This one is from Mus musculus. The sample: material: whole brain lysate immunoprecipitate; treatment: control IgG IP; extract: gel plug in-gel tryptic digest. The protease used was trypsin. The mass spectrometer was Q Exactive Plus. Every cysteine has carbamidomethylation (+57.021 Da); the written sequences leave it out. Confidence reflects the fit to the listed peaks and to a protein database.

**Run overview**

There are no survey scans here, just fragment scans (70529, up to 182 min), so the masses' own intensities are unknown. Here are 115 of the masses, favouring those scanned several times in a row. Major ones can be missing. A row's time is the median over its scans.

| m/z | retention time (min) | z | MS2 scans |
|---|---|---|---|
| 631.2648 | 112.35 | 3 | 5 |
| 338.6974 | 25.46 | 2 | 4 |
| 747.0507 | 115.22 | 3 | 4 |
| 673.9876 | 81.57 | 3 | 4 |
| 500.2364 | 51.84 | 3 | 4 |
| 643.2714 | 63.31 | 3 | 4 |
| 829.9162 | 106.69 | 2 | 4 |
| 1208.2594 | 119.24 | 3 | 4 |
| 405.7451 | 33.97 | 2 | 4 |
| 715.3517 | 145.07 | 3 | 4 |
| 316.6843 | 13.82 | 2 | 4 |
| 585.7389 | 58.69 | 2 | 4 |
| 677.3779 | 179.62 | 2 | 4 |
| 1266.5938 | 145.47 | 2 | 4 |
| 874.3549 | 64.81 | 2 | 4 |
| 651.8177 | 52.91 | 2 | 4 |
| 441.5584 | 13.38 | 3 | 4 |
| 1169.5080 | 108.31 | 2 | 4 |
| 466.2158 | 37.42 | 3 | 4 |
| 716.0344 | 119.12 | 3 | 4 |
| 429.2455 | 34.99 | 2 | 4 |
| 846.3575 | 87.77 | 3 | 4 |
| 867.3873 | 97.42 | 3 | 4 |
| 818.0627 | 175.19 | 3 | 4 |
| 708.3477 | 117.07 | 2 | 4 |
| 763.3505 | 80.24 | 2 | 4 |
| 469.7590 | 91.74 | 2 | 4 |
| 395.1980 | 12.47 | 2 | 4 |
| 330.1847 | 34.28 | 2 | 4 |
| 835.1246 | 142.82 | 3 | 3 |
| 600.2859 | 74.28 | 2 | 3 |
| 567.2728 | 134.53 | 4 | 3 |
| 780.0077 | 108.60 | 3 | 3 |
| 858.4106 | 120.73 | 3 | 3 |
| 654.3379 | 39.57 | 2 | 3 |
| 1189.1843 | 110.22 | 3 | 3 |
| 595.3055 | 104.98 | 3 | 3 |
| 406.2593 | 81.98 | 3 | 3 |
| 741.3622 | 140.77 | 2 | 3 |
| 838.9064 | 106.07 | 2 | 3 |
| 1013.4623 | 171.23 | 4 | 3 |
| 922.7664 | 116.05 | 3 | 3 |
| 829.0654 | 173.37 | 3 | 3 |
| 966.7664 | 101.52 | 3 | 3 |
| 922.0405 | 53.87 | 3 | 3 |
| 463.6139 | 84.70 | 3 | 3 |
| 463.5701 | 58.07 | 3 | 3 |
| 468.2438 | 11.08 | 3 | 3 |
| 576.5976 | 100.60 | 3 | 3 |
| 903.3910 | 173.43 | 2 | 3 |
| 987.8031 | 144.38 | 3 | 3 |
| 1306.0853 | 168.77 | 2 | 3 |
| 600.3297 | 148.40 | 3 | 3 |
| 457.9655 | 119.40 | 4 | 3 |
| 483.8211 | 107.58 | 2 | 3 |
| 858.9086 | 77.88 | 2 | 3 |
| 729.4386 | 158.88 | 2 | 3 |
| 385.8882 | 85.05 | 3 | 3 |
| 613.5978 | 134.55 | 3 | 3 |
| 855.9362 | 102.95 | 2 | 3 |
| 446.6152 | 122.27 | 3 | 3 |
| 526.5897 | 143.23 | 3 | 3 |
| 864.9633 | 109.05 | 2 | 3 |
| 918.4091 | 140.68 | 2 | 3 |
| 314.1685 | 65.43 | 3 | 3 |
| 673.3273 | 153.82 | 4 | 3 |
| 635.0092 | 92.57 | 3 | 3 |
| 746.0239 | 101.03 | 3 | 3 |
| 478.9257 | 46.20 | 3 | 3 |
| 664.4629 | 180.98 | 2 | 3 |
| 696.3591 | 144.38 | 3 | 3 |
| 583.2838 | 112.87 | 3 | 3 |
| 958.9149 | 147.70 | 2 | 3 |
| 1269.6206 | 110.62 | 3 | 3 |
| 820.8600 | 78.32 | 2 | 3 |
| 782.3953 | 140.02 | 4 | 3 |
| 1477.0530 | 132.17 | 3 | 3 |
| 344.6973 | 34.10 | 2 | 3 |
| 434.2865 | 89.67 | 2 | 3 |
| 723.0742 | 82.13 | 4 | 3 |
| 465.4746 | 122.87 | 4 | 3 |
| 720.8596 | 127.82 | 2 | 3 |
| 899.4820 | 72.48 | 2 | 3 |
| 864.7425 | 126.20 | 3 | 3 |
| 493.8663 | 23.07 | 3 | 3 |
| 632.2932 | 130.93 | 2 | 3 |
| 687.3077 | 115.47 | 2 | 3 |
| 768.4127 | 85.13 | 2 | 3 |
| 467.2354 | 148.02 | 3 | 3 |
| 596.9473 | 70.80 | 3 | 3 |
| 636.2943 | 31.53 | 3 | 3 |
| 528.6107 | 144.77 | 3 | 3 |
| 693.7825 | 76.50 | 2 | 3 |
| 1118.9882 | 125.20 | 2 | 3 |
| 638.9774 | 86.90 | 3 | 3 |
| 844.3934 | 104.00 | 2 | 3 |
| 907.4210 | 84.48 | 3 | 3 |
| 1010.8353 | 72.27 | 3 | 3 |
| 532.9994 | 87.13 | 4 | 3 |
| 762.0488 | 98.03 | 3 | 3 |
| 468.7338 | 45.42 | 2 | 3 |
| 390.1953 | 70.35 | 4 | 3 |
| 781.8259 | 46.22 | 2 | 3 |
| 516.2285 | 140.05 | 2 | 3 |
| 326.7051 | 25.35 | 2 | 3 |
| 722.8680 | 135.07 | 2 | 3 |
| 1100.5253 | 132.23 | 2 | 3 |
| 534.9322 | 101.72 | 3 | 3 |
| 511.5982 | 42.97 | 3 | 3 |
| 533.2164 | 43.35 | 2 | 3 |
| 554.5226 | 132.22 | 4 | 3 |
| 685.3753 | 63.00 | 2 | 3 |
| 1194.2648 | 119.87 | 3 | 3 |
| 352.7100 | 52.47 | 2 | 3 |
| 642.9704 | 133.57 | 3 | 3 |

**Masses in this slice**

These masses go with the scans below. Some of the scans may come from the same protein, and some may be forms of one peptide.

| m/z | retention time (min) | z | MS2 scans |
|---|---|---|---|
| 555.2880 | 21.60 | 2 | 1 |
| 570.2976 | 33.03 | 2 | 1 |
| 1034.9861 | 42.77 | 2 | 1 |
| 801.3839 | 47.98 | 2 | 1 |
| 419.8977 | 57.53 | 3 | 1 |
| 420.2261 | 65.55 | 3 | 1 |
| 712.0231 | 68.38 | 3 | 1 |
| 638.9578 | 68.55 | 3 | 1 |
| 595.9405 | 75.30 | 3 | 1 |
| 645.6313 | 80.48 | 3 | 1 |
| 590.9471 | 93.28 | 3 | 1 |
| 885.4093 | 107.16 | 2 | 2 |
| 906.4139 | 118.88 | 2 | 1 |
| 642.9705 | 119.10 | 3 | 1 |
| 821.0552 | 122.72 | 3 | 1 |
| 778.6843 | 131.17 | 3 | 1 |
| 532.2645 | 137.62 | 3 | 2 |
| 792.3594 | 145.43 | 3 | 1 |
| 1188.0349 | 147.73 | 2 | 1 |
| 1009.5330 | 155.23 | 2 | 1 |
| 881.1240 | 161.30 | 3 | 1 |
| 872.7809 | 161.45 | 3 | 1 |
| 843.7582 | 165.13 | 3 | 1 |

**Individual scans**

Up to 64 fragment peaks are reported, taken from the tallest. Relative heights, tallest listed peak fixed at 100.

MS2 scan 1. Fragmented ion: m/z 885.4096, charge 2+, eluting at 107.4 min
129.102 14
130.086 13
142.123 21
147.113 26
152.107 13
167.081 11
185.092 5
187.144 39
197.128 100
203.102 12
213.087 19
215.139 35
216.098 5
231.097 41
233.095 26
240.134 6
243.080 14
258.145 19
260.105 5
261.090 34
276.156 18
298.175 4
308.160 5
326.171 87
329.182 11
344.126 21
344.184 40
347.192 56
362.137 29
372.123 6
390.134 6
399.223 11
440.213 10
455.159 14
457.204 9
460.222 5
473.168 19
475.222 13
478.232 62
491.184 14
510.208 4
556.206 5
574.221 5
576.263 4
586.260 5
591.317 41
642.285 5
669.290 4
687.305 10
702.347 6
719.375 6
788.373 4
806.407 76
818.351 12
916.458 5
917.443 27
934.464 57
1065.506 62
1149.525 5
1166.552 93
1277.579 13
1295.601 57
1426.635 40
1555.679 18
Best match: LTEMETMQSQLMAEK
Conf.: 0.99
From: Myosin-9 (Myh9, Q8VDD5)
Annotated peaks: y(1)-H2O = 129.102, y(1)-NH3 = 130.086, y(1) = 147.113, a(2) = 187.144, b(2)-H2O = 197.128, TE-CO internal = 203.102, TE-H2O internal = 213.087, b(2) = 215.139, QS internal = 216.098, TE internal = 231.097, TM internal = 233.095, EM-H2O internal = 243.080, y(2)-H2O = 258.145, MQ internal = 260.105, EM internal = 261.090, y(2) = 276.156, b(3)-H2O = 326.171, y(3)-H2O = 329.182, TEM-H2O internal = 344.126, b(3) = 344.184, y(3) = 347.192, TEM internal = 362.137, EME-H2O internal = 372.123, EME internal = 390.134, y(4)-H2O = 460.222, b(4) = 475.222, y(4) = 478.232, TEME internal = 491.184, y(5) = 591.317, b(6)-H2O = 687.305, y(6)-NH3 = 702.347, y(6) = 719.375, y(7) = 806.407, y(8)-H2O = 916.458, y(8)-NH3 = 917.443, y(8) = 934.464, y(9) = 1065.506, y(10)-NH3 = 1149.525, y(10) = 1166.552, y(11)-H2O = 1277.579, y(11) = 1295.601, y(12) = 1426.635, y(13) = 1555.679

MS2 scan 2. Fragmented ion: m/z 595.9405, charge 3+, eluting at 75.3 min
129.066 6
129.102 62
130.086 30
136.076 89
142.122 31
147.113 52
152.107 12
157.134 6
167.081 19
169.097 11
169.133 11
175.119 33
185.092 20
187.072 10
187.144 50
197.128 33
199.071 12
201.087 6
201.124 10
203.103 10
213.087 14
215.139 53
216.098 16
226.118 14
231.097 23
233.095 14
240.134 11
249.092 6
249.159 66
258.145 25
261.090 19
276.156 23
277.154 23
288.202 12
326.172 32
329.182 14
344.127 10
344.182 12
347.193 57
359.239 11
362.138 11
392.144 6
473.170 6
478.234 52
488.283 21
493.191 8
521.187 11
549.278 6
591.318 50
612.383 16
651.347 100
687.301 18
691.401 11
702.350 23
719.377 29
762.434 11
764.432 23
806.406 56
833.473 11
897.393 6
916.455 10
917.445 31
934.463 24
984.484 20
Against scan 1, the neutral mass is about 16.00 Da heavier. The peaks in common include that scan's y(1), y(2), y(3), y(4), y(5), y(6), y(7) and y(8).
Best match: LTEMETM(+15.99)QSQLMAEK
Conf.: 0.95
From: Myosin-9 (Myh9, Q8VDD5)
Annotated peaks: y(1)-H2O = 129.102, y(1)-NH3 = 130.086, y(1) = 147.113, a(2) = 187.144, b(2)-H2O = 197.128, AE internal = 201.087, TE-CO internal = 203.103, TE-H2O internal = 213.087, b(2) = 215.139, QS internal = 216.098, TE internal = 231.097, EM-CO internal = 233.095, TM(+15.99) internal = 249.092, y(2)-H2O = 258.145, EM internal = 261.090, y(2) = 276.156, b(3)-H2O = 326.172, y(3)-H2O = 329.182, TEM-H2O internal = 344.127, b(3) = 344.182, y(3) = 347.193, TEM internal = 362.138, y(4) = 478.234, y(5) = 591.318, b(6)-H2O = 687.301, y(6)-NH3 = 702.350, y(6) = 719.377, y(7) = 806.406, y(8)-H2O = 916.455, y(8)-NH3 = 917.445, y(8) = 934.463

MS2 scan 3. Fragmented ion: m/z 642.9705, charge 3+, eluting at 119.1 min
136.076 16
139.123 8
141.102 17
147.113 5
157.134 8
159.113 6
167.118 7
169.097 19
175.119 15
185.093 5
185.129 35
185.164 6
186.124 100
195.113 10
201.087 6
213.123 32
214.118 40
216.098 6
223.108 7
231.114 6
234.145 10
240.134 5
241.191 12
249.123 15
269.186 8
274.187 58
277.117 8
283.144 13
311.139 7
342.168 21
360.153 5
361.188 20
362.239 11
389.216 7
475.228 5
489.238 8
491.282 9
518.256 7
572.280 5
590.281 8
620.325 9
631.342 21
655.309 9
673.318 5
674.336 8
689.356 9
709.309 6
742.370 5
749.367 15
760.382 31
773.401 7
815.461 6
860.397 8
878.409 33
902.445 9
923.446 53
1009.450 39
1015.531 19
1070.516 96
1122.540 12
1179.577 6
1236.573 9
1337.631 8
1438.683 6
Best match: (+42.01)-VAEFTTNLMEEEEKSK
Conf.: 0.85
Next best: another sequence or form (0.15)
From: Myosin-9 (Myh9, Q8VDD5)
Annotated peaks: y(1) = 147.113, a(2) = 185.129, b(2)-H2O = 195.113, b(2) = 213.123, y(2) = 234.145, b(3) = 342.168, y(3) = 362.239, b(4) = 489.238, y(4) = 491.282, b(5) = 590.281, y(5) = 620.325, b(6)-H2O = 673.318, y(6) = 749.367, y(7)-H2O = 860.397, y(7) = 878.409, y(8) = 1009.450, y(9) = 1122.540, y(10) = 1236.573, y(11) = 1337.631, y(12) = 1438.683

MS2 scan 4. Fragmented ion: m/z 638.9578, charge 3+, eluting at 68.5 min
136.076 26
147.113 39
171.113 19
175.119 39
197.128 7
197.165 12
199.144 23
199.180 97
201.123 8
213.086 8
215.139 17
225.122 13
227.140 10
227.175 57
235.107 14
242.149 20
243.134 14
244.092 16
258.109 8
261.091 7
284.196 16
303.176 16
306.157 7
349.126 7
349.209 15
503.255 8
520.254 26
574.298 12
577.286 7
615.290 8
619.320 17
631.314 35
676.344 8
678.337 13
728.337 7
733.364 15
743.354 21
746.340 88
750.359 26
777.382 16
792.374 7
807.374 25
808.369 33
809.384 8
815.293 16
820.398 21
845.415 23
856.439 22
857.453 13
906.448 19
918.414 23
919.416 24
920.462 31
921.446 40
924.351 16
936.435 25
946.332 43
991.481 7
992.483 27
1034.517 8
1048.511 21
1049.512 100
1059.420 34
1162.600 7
Best match: KLEEDQIIMEDQNCK with a sodium ion in place of a proton (+21.982 Da); the site is not settled
Conf.: 0.40
Next best: another sequence or form (0.60)
From: Myosin-9 (Myh9, Q8VDD5), if the peptide is right
Annotated peaks: y(1) = 147.113, b(5) = 615.290, b(6) = 743.354, y(6) = 815.293, b(7) = 856.439, y(7) = 946.332, y(8) = 1059.420

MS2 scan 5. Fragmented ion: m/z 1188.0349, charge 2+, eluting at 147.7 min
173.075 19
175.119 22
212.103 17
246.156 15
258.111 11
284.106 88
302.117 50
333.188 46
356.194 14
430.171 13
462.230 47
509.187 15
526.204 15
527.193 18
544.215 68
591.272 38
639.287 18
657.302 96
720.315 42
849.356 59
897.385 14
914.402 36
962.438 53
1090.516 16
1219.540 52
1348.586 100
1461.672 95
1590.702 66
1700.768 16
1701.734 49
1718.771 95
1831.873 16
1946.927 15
Best match: (+26.02)-M(+15.99)QQNIQELEEQLEEEESAR
Conf.: 0.80
Next best: another sequence or form (0.20)
From: Myosin-9 (Myh9, Q8VDD5), if the peptide is right
Annotated peaks: y(1) = 175.119, y(2) = 246.156, b(2)-H2O = 284.106, b(2) = 302.117, y(3) = 333.188, QNI internal = 356.194, b(3) = 430.171, y(4) = 462.230, b(4)-H2O = 526.204, b(4)-NH3 = 527.193, b(4) = 544.215, y(5) = 591.272, b(5)-H2O = 639.287, b(5) = 657.302, y(6) = 720.315, y(7) = 849.356, b(7)-NH3 = 897.385, b(7) = 914.402, y(8) = 962.438, y(10) = 1219.540, y(11) = 1348.586, y(12) = 1461.672, y(13) = 1590.702, y(14)-H2O = 1700.768, y(14)-NH3 = 1701.734, y(14) = 1718.771, y(15) = 1831.873

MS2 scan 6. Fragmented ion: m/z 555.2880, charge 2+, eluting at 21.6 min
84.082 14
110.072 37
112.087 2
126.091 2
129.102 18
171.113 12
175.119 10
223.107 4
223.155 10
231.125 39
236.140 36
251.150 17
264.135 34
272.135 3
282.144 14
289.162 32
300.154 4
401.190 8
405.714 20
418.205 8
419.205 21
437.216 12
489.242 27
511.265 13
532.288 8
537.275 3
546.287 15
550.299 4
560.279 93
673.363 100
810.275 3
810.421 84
Best match: (+42.01)-EKHLAAENR
Conf.: 0.75
Next best: EK(+42.01)HLAAENR (0.10); another sequence or form (0.15)
Localization is not certain.
From: Myosin-9 (Myh9, Q8VDD5), if the peptide is right
Annotated peaks for the first candidate: K-NH3 immonium = 84.082, H immonium = 110.072, R-NH3 immonium = 112.087, y(1) = 175.119, HL-CO internal = 223.155, HL internal = 251.150, y(2)-NH3 = 272.135, b(2)-H2O = 282.144, y(2) = 289.162, b(2) = 300.154, y(7) 2+ = 405.714, y(3) = 418.205, b(3)-H2O = 419.205, b(3) = 437.216, y(4) = 489.242, b(4)-H2O = 532.288, precursor-H2O 2+ = 546.287, b(4) = 550.299, y(5) = 560.279, y(6) = 673.363, y(7) = 810.421

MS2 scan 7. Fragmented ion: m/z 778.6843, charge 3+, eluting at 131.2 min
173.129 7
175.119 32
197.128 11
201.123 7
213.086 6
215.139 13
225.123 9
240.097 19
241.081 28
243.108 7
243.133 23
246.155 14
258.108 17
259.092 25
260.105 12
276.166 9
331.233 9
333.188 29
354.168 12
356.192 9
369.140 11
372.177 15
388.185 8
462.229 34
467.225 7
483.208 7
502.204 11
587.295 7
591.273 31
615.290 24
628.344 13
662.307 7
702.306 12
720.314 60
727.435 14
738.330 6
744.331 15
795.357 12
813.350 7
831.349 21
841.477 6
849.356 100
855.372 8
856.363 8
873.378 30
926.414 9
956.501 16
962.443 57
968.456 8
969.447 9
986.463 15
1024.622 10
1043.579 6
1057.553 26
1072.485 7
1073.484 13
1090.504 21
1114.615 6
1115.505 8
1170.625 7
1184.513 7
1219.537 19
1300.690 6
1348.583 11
Best match: MQQNIQ(+0.98)ELEEQLEEEESAR
Conf.: 0.95
From: Myosin-9 (Myh9, Q8VDD5)
Annotated peaks: y(1) = 175.119, IQ(+0.98)-CO internal = 215.139, EQ-H2O internal = 240.097, Q(+0.98)E-H2O internal = 241.081, QN internal = 243.108, IQ(+0.98) internal = 243.133, y(2) = 246.155, EQ internal = 258.108, Q(+0.98)E internal = 259.092, b(2) = 260.105, y(3) = 333.188, IQ(+0.98)E-H2O internal = 354.168, QNI internal = 356.192, IQ(+0.98)E internal = 372.177, y(4) = 462.229, b(4) = 502.204, a(5) = 587.295, y(5) = 591.273, b(5) = 615.290, y(6)-H2O = 702.306, y(6) = 720.314, b(6) = 744.331, y(7)-H2O = 831.349, y(7) = 849.356, b(7)-H2O = 855.372, b(7) = 873.378, y(8) = 962.443, b(8)-H2O = 968.456, b(8) = 986.463, y(9)-H2O = 1072.485, y(9)-NH3 = 1073.484, y(9) = 1090.504, b(9) = 1115.505, y(10) = 1219.537, y(11) = 1348.583

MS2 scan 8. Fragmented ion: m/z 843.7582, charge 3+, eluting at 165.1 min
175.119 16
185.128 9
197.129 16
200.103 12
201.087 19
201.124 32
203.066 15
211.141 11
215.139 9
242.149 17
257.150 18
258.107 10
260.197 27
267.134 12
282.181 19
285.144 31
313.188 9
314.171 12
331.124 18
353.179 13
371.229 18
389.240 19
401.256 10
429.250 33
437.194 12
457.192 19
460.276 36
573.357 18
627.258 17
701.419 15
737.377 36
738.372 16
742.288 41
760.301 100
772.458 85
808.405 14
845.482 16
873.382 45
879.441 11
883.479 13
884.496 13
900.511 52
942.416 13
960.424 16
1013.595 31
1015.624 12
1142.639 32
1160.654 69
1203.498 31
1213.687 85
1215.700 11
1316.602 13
Best match: (+42.01)-LEGDSTDLSDQIAELQAQIAELK
Conf.: 0.85
Next best: another sequence or form (0.15)
From: Myosin-9 (Myh9, Q8VDD5)
Annotated peaks: IA internal = 185.128, QA internal = 200.103, AE internal = 201.087, LS internal = 201.124, DS internal = 203.066, QI internal = 242.149, a(2) = 257.150, y(2) = 260.197, b(2)-H2O = 267.134, b(2) = 285.144, QIA internal = 313.188, a(3) = 314.171, SDQ internal = 331.124, y(3)-H2O = 371.229, y(3) = 389.240, b(4) = 457.192, y(4) = 460.276, y(5) = 573.357, b(6)-H2O = 627.258, y(6) = 701.419, b(7)-H2O = 742.288, b(7) = 760.301, y(7) = 772.458, b(8) = 873.382, y(8)-NH3 = 883.479, y(8) = 900.511, b(9)-H2O = 942.416, b(9) = 960.424, y(9) = 1013.595, y(10) = 1142.639, b(11) = 1203.498, y(11) = 1213.687

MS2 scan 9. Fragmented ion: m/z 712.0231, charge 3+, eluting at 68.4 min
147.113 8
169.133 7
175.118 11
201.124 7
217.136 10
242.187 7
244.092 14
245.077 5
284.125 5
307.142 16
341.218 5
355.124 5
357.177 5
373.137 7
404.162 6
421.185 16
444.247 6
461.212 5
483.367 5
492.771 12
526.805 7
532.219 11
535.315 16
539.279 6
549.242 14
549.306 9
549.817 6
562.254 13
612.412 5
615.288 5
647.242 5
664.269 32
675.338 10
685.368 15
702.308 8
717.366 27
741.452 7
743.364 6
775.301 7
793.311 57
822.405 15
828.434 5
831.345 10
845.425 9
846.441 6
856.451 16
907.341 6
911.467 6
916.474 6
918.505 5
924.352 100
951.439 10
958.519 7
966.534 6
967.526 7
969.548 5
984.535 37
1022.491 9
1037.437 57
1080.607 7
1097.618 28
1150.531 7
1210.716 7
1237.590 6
Best match: LKKLEEDQIIMEDQNCK
Conf.: 0.99
From: Myosin-9 (Myh9, Q8VDD5)
Annotated peaks: y(1) = 147.113, b(2) = 242.187, DQ internal = 244.092, ED internal = 245.077, y(2) = 307.142, EDQ-H2O internal = 355.124, DQI internal = 357.177, EDQ internal = 373.137, y(3)-NH3 = 404.162, y(3) = 421.185, b(4) = 483.367, b(8) 2+ = 492.771, y(4)-NH3 = 532.219, y(4) = 549.242, b(9) 2+ = 549.306, b(5) = 612.412, y(5)-NH3 = 647.242, y(5) = 664.269, b(6) = 741.452, y(6)-H2O = 775.301, y(6) = 793.311, y(7) = 924.352, b(8)-H2O = 966.534, b(8) = 984.535, y(8) = 1037.437, b(9) = 1097.618, y(9) = 1150.531, b(10) = 1210.716

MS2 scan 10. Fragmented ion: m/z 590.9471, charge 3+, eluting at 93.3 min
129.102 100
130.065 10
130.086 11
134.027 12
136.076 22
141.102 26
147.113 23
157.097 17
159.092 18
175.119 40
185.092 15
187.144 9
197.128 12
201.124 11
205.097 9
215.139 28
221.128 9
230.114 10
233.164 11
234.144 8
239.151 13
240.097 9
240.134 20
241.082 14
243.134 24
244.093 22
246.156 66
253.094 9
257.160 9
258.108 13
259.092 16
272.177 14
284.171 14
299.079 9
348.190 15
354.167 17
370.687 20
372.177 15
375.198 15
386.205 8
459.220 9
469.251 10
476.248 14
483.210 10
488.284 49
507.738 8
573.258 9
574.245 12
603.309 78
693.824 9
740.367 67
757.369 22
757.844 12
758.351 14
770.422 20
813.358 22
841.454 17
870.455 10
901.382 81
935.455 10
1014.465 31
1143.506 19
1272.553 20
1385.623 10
Best match: unknown

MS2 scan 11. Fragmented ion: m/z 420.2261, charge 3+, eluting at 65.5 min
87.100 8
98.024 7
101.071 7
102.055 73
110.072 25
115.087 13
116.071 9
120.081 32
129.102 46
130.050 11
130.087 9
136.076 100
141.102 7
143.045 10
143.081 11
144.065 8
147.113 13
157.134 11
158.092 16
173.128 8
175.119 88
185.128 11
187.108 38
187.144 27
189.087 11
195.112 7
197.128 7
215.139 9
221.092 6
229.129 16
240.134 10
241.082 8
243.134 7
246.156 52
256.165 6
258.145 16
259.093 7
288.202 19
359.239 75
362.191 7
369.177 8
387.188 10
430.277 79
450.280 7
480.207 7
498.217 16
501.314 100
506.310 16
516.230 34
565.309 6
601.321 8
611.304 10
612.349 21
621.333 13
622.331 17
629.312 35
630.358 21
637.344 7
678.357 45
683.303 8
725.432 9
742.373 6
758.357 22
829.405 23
Best match: KEEELQ(+0.98)AALAR
Conf.: 0.99
From: Myosin-9 (Myh9, Q8VDD5) (or a close relative)
Annotated peaks: E immonium = 102.055, AA-CO internal = 115.087, AA internal = 143.081, AL-CO internal = 157.134, y(1)-NH3 = 158.092, y(1) = 175.119, AL internal = 185.128, EL-CO internal = 215.139, y(2)-NH3 = 229.129, b(2)-H2O = 240.134, EE-H2O internal = 241.082, EL internal = 243.134, y(2) = 246.156, AAL internal = 256.165, b(2) = 258.145, EE internal = 259.093, y(3) = 359.239, b(3)-H2O = 369.177, b(3) = 387.188, y(4) = 430.277, b(4)-H2O = 498.217, y(5) = 501.314, b(4) = 516.230, a(5) = 601.321, b(5)-H2O = 611.304, b(5) = 629.312, y(6) = 630.358, b(6) = 758.357

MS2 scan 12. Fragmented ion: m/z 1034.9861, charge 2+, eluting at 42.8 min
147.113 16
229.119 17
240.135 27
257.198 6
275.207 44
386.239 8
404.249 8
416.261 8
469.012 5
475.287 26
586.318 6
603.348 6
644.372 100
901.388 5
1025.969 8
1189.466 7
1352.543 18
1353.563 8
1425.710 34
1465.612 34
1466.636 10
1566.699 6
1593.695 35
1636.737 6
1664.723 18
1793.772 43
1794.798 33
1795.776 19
Best match: VEEEEERCQYLQAEKK picked at isotope +1
Conf.: 0.99
From: Myosin-9 (Myh9, Q8VDD5)
Annotated peaks: y(1) = 147.113, b(2) = 229.119, y(2)-H2O = 257.198, y(2) = 275.207, y(3)-H2O = 386.239, y(3) = 404.249, y(4) = 475.287, y(5)-NH3 = 586.318, y(5) = 603.348, b(7) = 901.388, precursor-NH3 2+ = 1025.969, b(9) = 1189.466, b(10) = 1352.543, b(11) = 1465.612, b(12) = 1593.695, a(13) = 1636.737, b(13) = 1664.723, b(14) = 1793.772

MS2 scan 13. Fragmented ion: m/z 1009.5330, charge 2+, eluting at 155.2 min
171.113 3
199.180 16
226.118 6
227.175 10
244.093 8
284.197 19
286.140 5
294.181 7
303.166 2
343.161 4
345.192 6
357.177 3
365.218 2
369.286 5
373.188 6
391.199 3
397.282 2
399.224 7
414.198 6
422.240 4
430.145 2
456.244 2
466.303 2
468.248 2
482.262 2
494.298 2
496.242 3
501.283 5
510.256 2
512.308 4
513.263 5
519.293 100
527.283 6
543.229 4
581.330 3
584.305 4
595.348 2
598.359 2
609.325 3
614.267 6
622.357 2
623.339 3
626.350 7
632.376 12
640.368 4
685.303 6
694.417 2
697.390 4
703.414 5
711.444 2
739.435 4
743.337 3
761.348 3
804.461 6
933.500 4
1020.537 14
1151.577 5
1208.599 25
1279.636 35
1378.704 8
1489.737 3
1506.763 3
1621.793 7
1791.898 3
Best match: IIGLDQVAGMSETALPGAFK
Conf.: 0.99
From: Myosin-9 (Myh9, Q8VDD5)
Annotated peaks: IG internal = 171.113, a(2) = 199.180, PGA internal = 226.118, b(2) = 227.175, DQ internal = 244.093, b(3) = 284.197, GLD internal = 286.140, y(2) = 294.181, DQV internal = 343.161, LDQ internal = 357.177, y(3) = 365.218, a(4) = 369.286, PGAF internal = 373.188, b(4) = 397.282, IGLD internal = 399.224, GLDQ internal = 414.198, y(4) = 422.240, LDQV internal = 456.244, b(5)-H2O = 494.298, b(5) = 512.308, y(5) = 519.293, b(6)-H2O = 622.357, b(6)-NH3 = 623.339, y(6) = 632.376, b(6) = 640.368, y(7) = 703.414, a(7) = 711.444, b(7) = 739.435, y(8) = 804.461, y(9) = 933.500, y(10) = 1020.537, y(11) = 1151.577, y(12) = 1208.599, y(13) = 1279.636, y(14) = 1378.704, y(15)-NH3 = 1489.737, y(15) = 1506.763, y(16) = 1621.793, y(18) = 1791.898

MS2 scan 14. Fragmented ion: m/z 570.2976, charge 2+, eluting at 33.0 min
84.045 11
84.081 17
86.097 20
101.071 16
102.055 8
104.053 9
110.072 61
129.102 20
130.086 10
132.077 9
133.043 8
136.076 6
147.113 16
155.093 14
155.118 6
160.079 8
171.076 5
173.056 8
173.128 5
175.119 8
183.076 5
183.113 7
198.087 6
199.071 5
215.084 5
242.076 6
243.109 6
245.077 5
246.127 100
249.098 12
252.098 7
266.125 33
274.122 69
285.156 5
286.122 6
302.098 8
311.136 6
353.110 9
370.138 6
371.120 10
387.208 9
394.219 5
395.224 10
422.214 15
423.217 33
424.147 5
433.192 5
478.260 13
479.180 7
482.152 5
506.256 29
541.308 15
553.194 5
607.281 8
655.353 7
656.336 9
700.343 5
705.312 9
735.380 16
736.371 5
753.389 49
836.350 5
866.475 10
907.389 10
Best match: CIIPN(+0.98)HEKK
Conf.: 0.95
From: Myosin-9 (Myh9, Q8VDD5)
Annotated peaks: E-H2O immonium = 84.045, K-NH3 immonium = 84.081, L/I immonium = 86.097, E immonium = 102.055, H immonium = 110.072, y(1)-H2O = 129.102, y(1)-NH3 = 130.086, a(1) = 133.043, y(1) = 147.113, a(2) = 246.127, b(2) = 274.122, b(3) = 387.208, y(4) = 541.308, PN(+0.98)HEK internal = 607.281, y(5) = 656.336, y(6)-H2O = 735.380, y(6) = 753.389, y(7) = 866.475

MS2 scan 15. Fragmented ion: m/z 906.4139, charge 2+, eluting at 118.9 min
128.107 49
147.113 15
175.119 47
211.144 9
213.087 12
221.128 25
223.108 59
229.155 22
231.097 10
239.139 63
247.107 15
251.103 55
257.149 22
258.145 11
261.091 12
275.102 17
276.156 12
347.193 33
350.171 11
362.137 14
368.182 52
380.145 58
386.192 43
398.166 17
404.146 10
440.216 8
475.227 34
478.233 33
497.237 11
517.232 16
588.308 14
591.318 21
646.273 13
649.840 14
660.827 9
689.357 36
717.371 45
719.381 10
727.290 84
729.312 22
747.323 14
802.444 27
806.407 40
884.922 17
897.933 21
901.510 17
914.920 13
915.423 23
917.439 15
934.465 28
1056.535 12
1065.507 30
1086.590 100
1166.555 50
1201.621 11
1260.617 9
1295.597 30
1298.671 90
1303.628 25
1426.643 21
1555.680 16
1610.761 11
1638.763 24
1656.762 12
Compared with scan 1, the neutral mass is about 42.01 Da heavier. Shared peaks include that scan's y(6), y(7), y(8), y(9), y(10), y(11), y(12) and y(13). Moved by the same mass: scan 1's b(2) to 257.149, b(3) to 386.192, b(4) to 517.232.
Best match: (+42.01)-LTEMETMQSQLMAEK
Conf.: 0.90
From: Myosin-9 (Myh9, Q8VDD5)
Annotated peaks: a(1) = 128.107, y(1) = 147.113, a(2) = 229.155, b(2)-H2O = 239.139, b(2) = 257.149, y(2)-H2O = 258.145, y(2) = 276.156, y(3) = 347.193, TEM internal = 362.137, b(3)-H2O = 368.182, b(3) = 386.192, y(4) = 478.233, b(4) = 517.232, y(5) = 591.318, b(5) = 646.273, y(6) = 719.381, b(6)-H2O = 729.312, b(6) = 747.323, y(7) = 806.407, y(8)-NH3 = 917.439, y(8) = 934.465, y(9) = 1065.507, y(10) = 1166.555, y(11) = 1295.597, y(12) = 1426.643, y(13) = 1555.680

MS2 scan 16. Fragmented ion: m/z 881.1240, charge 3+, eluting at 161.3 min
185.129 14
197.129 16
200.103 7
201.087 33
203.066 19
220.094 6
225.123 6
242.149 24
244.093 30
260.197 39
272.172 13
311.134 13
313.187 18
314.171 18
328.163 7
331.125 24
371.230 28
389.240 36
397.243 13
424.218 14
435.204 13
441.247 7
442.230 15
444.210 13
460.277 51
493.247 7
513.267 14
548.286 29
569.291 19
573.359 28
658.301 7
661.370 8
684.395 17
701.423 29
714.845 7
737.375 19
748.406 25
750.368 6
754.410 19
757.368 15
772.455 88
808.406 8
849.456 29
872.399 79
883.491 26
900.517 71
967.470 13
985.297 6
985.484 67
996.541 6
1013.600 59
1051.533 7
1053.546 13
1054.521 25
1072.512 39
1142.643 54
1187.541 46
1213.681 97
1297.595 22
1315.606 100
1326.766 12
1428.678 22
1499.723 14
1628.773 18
Best match: (+26.02)-KLEGDSTDLSDQIAELQAQIAELK
Conf.: 0.50
Next best: another sequence or form (0.50)
From: Myosin-9 (Myh9, Q8VDD5), if the peptide is right
Annotated peaks: IA internal = 185.129, QA internal = 200.103, AE internal = 201.087, DS internal = 203.066, QI internal = 242.149, DQ internal = 244.093, y(2) = 260.197, QIA internal = 313.187, IAE internal = 314.171, QAQ internal = 328.163, SDQ internal = 331.125, y(3)-H2O = 371.230, y(3) = 389.240, b(3) = 397.243, LQAQ internal = 441.247, QIAE internal = 442.230, LSDQ internal = 444.210, y(4) = 460.277, b(9) 2+ = 493.247, b(5) = 569.291, y(5) = 573.359, b(12) 2+ = 658.301, y(6)-NH3 = 684.395, y(6) = 701.423, b(13) 2+ = 714.845, b(14) 2+ = 750.368, b(7) = 757.368, y(7) = 772.455, b(8) = 872.399, y(8)-NH3 = 883.491, y(8) = 900.517, b(9)-H2O = 967.470, b(9) = 985.484, y(9) = 1013.600, b(10) = 1072.512, y(10) = 1142.643, b(11) = 1187.541, y(11) = 1213.681, b(12)-H2O = 1297.595, b(12) = 1315.606, y(12) = 1326.766, b(13) = 1428.678, b(14) = 1499.723, b(15) = 1628.773

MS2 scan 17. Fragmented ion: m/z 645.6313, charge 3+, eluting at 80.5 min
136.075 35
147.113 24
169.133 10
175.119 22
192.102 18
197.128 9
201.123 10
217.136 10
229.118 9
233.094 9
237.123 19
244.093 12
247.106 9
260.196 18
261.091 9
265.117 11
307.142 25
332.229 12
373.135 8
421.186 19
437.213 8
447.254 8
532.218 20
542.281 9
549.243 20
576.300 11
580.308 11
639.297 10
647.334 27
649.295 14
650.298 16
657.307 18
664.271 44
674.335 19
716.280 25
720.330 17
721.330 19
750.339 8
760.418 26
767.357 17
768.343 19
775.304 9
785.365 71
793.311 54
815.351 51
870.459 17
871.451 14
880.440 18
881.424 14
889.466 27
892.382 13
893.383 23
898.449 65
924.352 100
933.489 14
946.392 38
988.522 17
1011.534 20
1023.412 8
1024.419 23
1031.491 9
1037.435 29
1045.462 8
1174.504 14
Against scan 9, the neutral mass is about 199.18 Da lighter. Recurring here: that scan's y(1), y(2), y(3), y(4), y(5), y(6), y(7) and y(8). Moved by the same mass: that scan's b(6) to 542.281 (b(4) here), b(8) to 785.365 (b(6) here), b(9) to 898.449 (b(7) here), b(10) to 1011.534 (b(8) here).
Best match: (+42.01)-KLEEDQIIMEDQNCK
Conf.: 0.85
Next best: another sequence or form (0.15)
From: Myosin-9 (Myh9, Q8VDD5)
Annotated peaks: y(1) = 147.113, ME-CO internal = 233.094, DQ internal = 244.093, ME internal = 261.091, y(2) = 307.142, EDQ internal = 373.135, y(3) = 421.186, y(4)-NH3 = 532.218, b(4) = 542.281, y(4) = 549.243, b(5)-H2O = 639.297, b(5) = 657.307, y(5) = 664.271, b(6)-H2O = 767.357, b(6)-NH3 = 768.343, y(6)-H2O = 775.304, b(6) = 785.365, y(6) = 793.311, a(7) = 870.459, b(7)-H2O = 880.440, b(7)-NH3 = 881.424, b(7) = 898.449, y(7) = 924.352, b(8) = 1011.534, y(8) = 1037.435

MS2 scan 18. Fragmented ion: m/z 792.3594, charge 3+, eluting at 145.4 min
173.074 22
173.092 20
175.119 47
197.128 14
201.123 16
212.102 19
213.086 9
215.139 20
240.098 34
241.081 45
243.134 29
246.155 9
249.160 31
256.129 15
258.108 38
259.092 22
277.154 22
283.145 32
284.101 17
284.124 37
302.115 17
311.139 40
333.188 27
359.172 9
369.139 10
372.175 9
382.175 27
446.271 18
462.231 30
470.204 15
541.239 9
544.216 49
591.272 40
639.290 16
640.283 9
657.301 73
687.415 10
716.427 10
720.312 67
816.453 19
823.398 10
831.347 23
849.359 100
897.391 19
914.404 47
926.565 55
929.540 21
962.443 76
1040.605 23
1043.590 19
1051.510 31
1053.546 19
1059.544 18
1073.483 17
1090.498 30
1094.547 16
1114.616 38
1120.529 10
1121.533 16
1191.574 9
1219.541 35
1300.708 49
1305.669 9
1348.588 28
Compared with scan 7, the neutral mass is about 41.03 Da heavier. Shared peaks include scan 7's y(4), y(5), y(6), y(7), y(8), y(9), y(10) and y(11). Moved by the same mass: scan 7's b(7) to 914.404.
Best match: (+26.02)-M(+15.99)QQNIQELEEQLEEEESAR
Conf.: 0.80
Next best: another sequence or form (0.20)
From: Myosin-9 (Myh9, Q8VDD5), if the peptide is right
Annotated peaks: y(1) = 175.119, EL-CO internal = 215.139, QE-H2O internal = 240.098, EE-H2O internal = 241.081, EL internal = 243.134, y(2) = 246.155, QE internal = 258.108, EE internal = 259.092, b(2) = 302.115, y(3) = 333.188, ELE internal = 372.175, y(4) = 462.231, b(4) = 544.216, y(5) = 591.272, b(5)-H2O = 639.290, b(5) = 657.301, y(6) = 720.312, y(7)-H2O = 831.347, y(7) = 849.359, b(7) = 914.404, y(8) = 962.443, y(9)-NH3 = 1073.483, y(9) = 1090.498, y(10) = 1219.541, y(11) = 1348.588

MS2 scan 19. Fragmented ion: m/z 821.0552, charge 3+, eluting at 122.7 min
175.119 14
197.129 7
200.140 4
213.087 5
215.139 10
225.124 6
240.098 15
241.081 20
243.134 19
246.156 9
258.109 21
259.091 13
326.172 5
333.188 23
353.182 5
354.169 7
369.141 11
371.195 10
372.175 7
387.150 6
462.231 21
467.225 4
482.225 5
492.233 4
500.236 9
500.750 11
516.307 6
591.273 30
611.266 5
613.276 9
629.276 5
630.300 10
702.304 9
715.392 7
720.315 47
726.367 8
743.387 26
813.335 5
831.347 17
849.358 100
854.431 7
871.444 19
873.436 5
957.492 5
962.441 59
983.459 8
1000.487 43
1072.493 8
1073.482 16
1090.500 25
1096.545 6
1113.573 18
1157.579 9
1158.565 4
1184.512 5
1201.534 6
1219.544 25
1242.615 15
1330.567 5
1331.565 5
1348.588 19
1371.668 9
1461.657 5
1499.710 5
Compared with scan 7, this peptide measures about 127.11 Da heavier. Recurring here: that scan's y(4), y(5), y(6), y(7), y(8), y(9), y(10) and y(11). Moved by the same mass: that scan's b(6) to 871.444 (b(7) here), b(7) to 1000.487 (b(8) here), b(8) to 1113.573 (b(9) here), b(9) to 1242.615 (b(10) here).
Best match: KMQQNIQELEEQLEEEESAR
Conf.: 0.99
From: Myosin-9 (Myh9, Q8VDD5)
Annotated peaks: y(1) = 175.119, EL-CO internal = 215.139, EL-H2O internal = 225.124, QE-H2O internal = 240.098, EE-H2O internal = 241.081, EL internal = 243.134, y(2) = 246.156, QE internal = 258.109, EE internal = 259.091, y(3) = 333.188, IQE-H2O internal = 353.182, EEQ-H2O internal = 369.141, IQE internal = 371.195, ELE internal = 372.175, EEQ internal = 387.150, y(4) = 462.231, b(8)-NH3 2+ = 492.233, QELE internal = 500.236, b(8) 2+ = 500.750, y(5) = 591.273, b(5)-NH3 = 613.276, b(5) = 630.300, y(6)-H2O = 702.304, a(6) = 715.392, y(6) = 720.315, b(6)-NH3 = 726.367, b(6) = 743.387, y(7)-H2O = 831.347, y(7) = 849.358, b(7) = 871.444, y(8) = 962.441, b(8)-NH3 = 983.459, b(8) = 1000.487, y(9)-H2O = 1072.493, y(9)-NH3 = 1073.482, y(9) = 1090.500, b(9)-NH3 = 1096.545, b(9) = 1113.573, y(10)-H2O = 1201.534, y(10) = 1219.544, b(10) = 1242.615, y(11)-H2O = 1330.567, y(11)-NH3 = 1331.565, y(11) = 1348.588, b(11) = 1371.668, y(12) = 1461.657, b(12) = 1499.710

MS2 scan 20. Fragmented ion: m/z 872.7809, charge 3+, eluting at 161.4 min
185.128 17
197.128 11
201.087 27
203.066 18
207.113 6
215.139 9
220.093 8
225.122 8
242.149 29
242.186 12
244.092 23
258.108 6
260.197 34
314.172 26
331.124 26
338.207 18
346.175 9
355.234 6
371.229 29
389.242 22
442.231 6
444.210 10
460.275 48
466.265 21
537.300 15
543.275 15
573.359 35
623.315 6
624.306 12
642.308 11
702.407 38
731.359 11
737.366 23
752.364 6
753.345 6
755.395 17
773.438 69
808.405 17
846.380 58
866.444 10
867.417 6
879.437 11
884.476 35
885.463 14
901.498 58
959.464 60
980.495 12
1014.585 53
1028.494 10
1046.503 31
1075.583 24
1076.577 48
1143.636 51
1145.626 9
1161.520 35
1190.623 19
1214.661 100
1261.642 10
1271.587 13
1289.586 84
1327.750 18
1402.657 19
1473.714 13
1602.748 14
Relative to scan 8, the neutral mass is about 87.07 Da heavier. Recurring here: scan 8's y(2), y(3), y(4) and y(5).
Best match: KLEGDSTDLSDQIAELQAQ(+0.98)IAELK
Conf.: 0.99
From: Myosin-9 (Myh9, Q8VDD5)
Annotated peaks: IA internal = 185.128, AE internal = 201.087, DS internal = 203.066, QI internal = 242.149, b(2) = 242.186, DQ internal = 244.092, y(2) = 260.197, IAE internal = 314.172, SDQ internal = 331.124, b(3) = 371.229, y(3) = 389.242, QIAE internal = 442.231, LSDQ internal = 444.210, y(4) = 460.275, b(5) = 543.275, y(5) = 573.359, y(6) = 702.407, b(7) = 731.359, b(14) 2+ = 737.366, y(7) = 773.438, b(8) = 846.380, y(8)-NH3 = 884.476, y(8) = 901.498, b(9) = 959.464, y(9) = 1014.585, b(10)-H2O = 1028.494, b(10) = 1046.503, y(10) = 1143.636, b(11) = 1161.520, y(11) = 1214.661, b(12)-H2O = 1271.587, b(12) = 1289.586, y(12) = 1327.750, b(13) = 1402.657, b(14) = 1473.714, b(15) = 1602.748

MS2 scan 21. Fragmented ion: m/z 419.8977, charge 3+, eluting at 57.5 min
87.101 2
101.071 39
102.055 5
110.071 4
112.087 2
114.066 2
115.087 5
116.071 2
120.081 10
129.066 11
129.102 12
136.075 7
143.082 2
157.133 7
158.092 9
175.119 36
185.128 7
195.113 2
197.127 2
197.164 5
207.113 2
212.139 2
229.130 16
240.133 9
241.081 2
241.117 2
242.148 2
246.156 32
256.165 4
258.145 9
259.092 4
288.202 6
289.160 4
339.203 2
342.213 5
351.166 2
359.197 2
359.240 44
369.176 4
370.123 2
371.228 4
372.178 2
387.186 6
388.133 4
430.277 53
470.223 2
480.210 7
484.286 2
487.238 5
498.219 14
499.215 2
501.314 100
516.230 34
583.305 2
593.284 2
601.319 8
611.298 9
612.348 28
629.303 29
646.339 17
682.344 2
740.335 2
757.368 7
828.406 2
Compared with scan 11, the neutral mass is about 0.99 Da lighter. Shared peaks include scan 11's b(2), b(3), b(4), y(1), y(2), y(3), y(4) and y(5). Moved by the same mass: that scan's b(6) to 757.368.
Best match: KEEELQAALAR
Conf.: 0.99
From: Myosin-9 (Myh9, Q8VDD5) (or a close relative)
Annotated peaks: Q immonium = 101.071, E immonium = 102.055, R-NH3 immonium = 112.087, AA-CO internal = 115.087, AA internal = 143.082, AL-CO internal = 157.133, y(1)-NH3 = 158.092, y(1) = 175.119, AL internal = 185.128, y(2)-NH3 = 229.130, b(2)-H2O = 240.133, EE-H2O internal = 241.081, b(2)-NH3 = 241.117, LQ internal = 242.148, y(2) = 246.156, AAL internal = 256.165, b(2) = 258.145, EE internal = 259.092, y(3)-NH3 = 342.213, y(3) = 359.240, b(3)-H2O = 369.176, EEE-H2O internal = 370.123, EEL internal = 372.178, b(3) = 387.186, EEE internal = 388.133, y(4) = 430.277, y(5)-NH3 = 484.286, b(4)-H2O = 498.219, y(5) = 501.314, b(4) = 516.230, b(5)-H2O = 611.298, y(6)-NH3 = 612.348, b(6) = 757.368, b(7) = 828.406

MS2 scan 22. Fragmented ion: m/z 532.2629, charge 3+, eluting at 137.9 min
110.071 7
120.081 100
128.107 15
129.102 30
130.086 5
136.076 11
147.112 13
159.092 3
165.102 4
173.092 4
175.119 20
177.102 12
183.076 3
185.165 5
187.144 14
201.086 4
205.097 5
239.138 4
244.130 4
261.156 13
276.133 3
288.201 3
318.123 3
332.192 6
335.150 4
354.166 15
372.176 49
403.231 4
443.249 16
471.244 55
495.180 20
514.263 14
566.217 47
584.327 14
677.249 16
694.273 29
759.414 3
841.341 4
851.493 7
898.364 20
Best match: (+42.01)-ITDVIIGFQACCR
Conf.: 0.90
From: Myosin-9 (Myh9, Q8VDD5)
Annotated peaks: F immonium = 120.081, a(1) = 128.107, y(1) = 175.119, GF-CO internal = 177.102, GF internal = 205.097, b(2)-H2O = 239.138, FQ internal = 276.133, y(2)-NH3 = 318.123, y(2) = 335.150, b(3)-H2O = 354.166, b(3) = 372.176, a(4) = 443.249, b(4) = 471.244, y(3) = 495.180, y(4) = 566.217, b(5) = 584.327, y(5)-NH3 = 677.249, y(5) = 694.273, y(6) = 841.341, y(7) = 898.364

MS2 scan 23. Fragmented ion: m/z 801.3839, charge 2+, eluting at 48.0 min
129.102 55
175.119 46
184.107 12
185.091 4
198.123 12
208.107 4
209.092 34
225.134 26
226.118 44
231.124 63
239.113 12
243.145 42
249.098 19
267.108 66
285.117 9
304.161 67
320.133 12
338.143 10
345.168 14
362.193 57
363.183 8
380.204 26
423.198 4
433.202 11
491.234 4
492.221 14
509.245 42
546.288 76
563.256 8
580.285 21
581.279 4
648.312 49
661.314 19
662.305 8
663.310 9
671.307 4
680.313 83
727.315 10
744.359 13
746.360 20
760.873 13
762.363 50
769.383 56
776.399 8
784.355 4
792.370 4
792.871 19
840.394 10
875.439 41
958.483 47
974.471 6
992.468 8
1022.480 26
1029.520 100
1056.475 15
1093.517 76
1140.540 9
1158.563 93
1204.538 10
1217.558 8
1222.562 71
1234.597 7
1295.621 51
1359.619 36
Best match: NKHEAM(+15.99)ITDLEER
Conf.: 0.99
From: Myosin-9 (Myh9, Q8VDD5)
Annotated peaks: y(1) = 175.119, b(2)-H2O = 225.134, b(2)-NH3 = 226.118, HE-CO internal = 239.113, b(2) = 243.145, HE-H2O internal = 249.098, HE internal = 267.108, y(2) = 304.161, HEA-H2O internal = 320.133, HEA internal = 338.143, b(3)-H2O = 362.193, b(3) = 380.204, y(3) = 433.202, b(4)-H2O = 491.234, b(4)-NH3 = 492.221, b(4) = 509.245, y(4) = 546.288, b(5)-NH3 = 563.256, b(5) = 580.285, y(11)-CH4SO 2+ = 648.312, y(5) = 661.314, y(11)-H2O 2+ = 671.307, y(11) 2+ = 680.313, b(6) = 727.315, y(12) 2+ = 744.359, y(6) = 762.363, precursor-CH4SO 2+ = 769.383, b(7)-CH4SO = 776.399, precursor-H2O 2+ = 792.370, precursor-NH3 2+ = 792.871, b(7) = 840.394, y(7) = 875.439, y(8)-CH4SO = 958.483, y(8) = 1022.480, y(9)-CH4SO = 1029.520, b(9) = 1056.475, y(9) = 1093.517, y(10)-CH4SO = 1158.563, y(10) = 1222.562, b(11)-CH4SO = 1234.597, y(11)-CH4SO = 1295.621, y(11) = 1359.619

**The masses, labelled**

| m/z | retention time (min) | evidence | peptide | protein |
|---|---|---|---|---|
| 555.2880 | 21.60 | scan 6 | (+42.01)-EKHLAAENR (uncertain) | Myh9, if the peptide is right |
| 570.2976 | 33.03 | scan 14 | CIIPN(+0.98)HEKK | Myh9 |
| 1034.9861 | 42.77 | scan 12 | VEEEEERCQYLQAEKK picked at isotope +1 | Myh9 |
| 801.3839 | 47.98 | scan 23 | NKHEAM(+15.99)ITDLEER | Myh9 |
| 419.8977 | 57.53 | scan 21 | KEEELQAALAR | Myh9 (or a close relative) |
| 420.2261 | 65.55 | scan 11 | KEEELQ(+0.98)AALAR | Myh9 (or a close relative) |
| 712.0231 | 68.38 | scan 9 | LKKLEEDQIIMEDQNCK | Myh9 |
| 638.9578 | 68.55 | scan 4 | KLEEDQIIMEDQNCK and a sodium ion in place of a proton (+21.982 Da), position not fixed by the fragments (only a guess) | Myh9, if the peptide is right |
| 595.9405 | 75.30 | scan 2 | LTEMETM(+15.99)QSQLMAEK | Myh9 |
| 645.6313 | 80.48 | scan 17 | (+42.01)-KLEEDQIIMEDQNCK | Myh9 |
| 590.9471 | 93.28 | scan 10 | no label | - |
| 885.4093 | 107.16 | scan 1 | LTEMETMQSQLMAEK | Myh9 |
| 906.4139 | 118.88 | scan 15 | (+42.01)-LTEMETMQSQLMAEK | Myh9 |
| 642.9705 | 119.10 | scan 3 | (+42.01)-VAEFTTNLMEEEEKSK | Myh9 |
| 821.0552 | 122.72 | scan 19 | KMQQNIQELEEQLEEEESAR | Myh9 |
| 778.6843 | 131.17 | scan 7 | MQQNIQ(+0.98)ELEEQLEEEESAR | Myh9 |
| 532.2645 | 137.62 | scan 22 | (+42.01)-ITDVIIGFQACCR | Myh9 |
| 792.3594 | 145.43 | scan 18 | (+26.02)-M(+15.99)QQNIQELEEQLEEEESAR (uncertain) | Myh9, if the peptide is right |
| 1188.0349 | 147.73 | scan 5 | (+26.02)-M(+15.99)QQNIQELEEQLEEEESAR (uncertain) | Myh9, if the peptide is right |
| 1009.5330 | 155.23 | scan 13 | IIGLDQVAGMSETALPGAFK | Myh9 |
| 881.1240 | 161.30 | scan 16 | (+26.02)-KLEGDSTDLSDQIAELQAQIAELK (only a guess) | Myh9, if the peptide is right |
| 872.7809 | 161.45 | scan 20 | KLEGDSTDLSDQIAELQAQ(+0.98)IAELK | Myh9 |
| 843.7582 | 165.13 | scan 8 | (+42.01)-LEGDSTDLSDQIAELQAQIAELK | Myh9 |

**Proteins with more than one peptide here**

- Scans 1, 2, 3, 7, 8, 9, 11, 12, 13, 14, 15, 17, 19, 20, 21, 22 and 23: 14 peptides of Myosin-9 (Myh9, Q8VDD5). These scans cover residues 618-637, 671-679, 779-791, 868-882, 924-959, 973-989, 1001-1016, 1023-1035, 1052-1075 and 1081-1091 of its 1960 residues. 1 of the peptides could also come from a close relative. Scans 4, 5, 6, 16 and 18 may belong here too.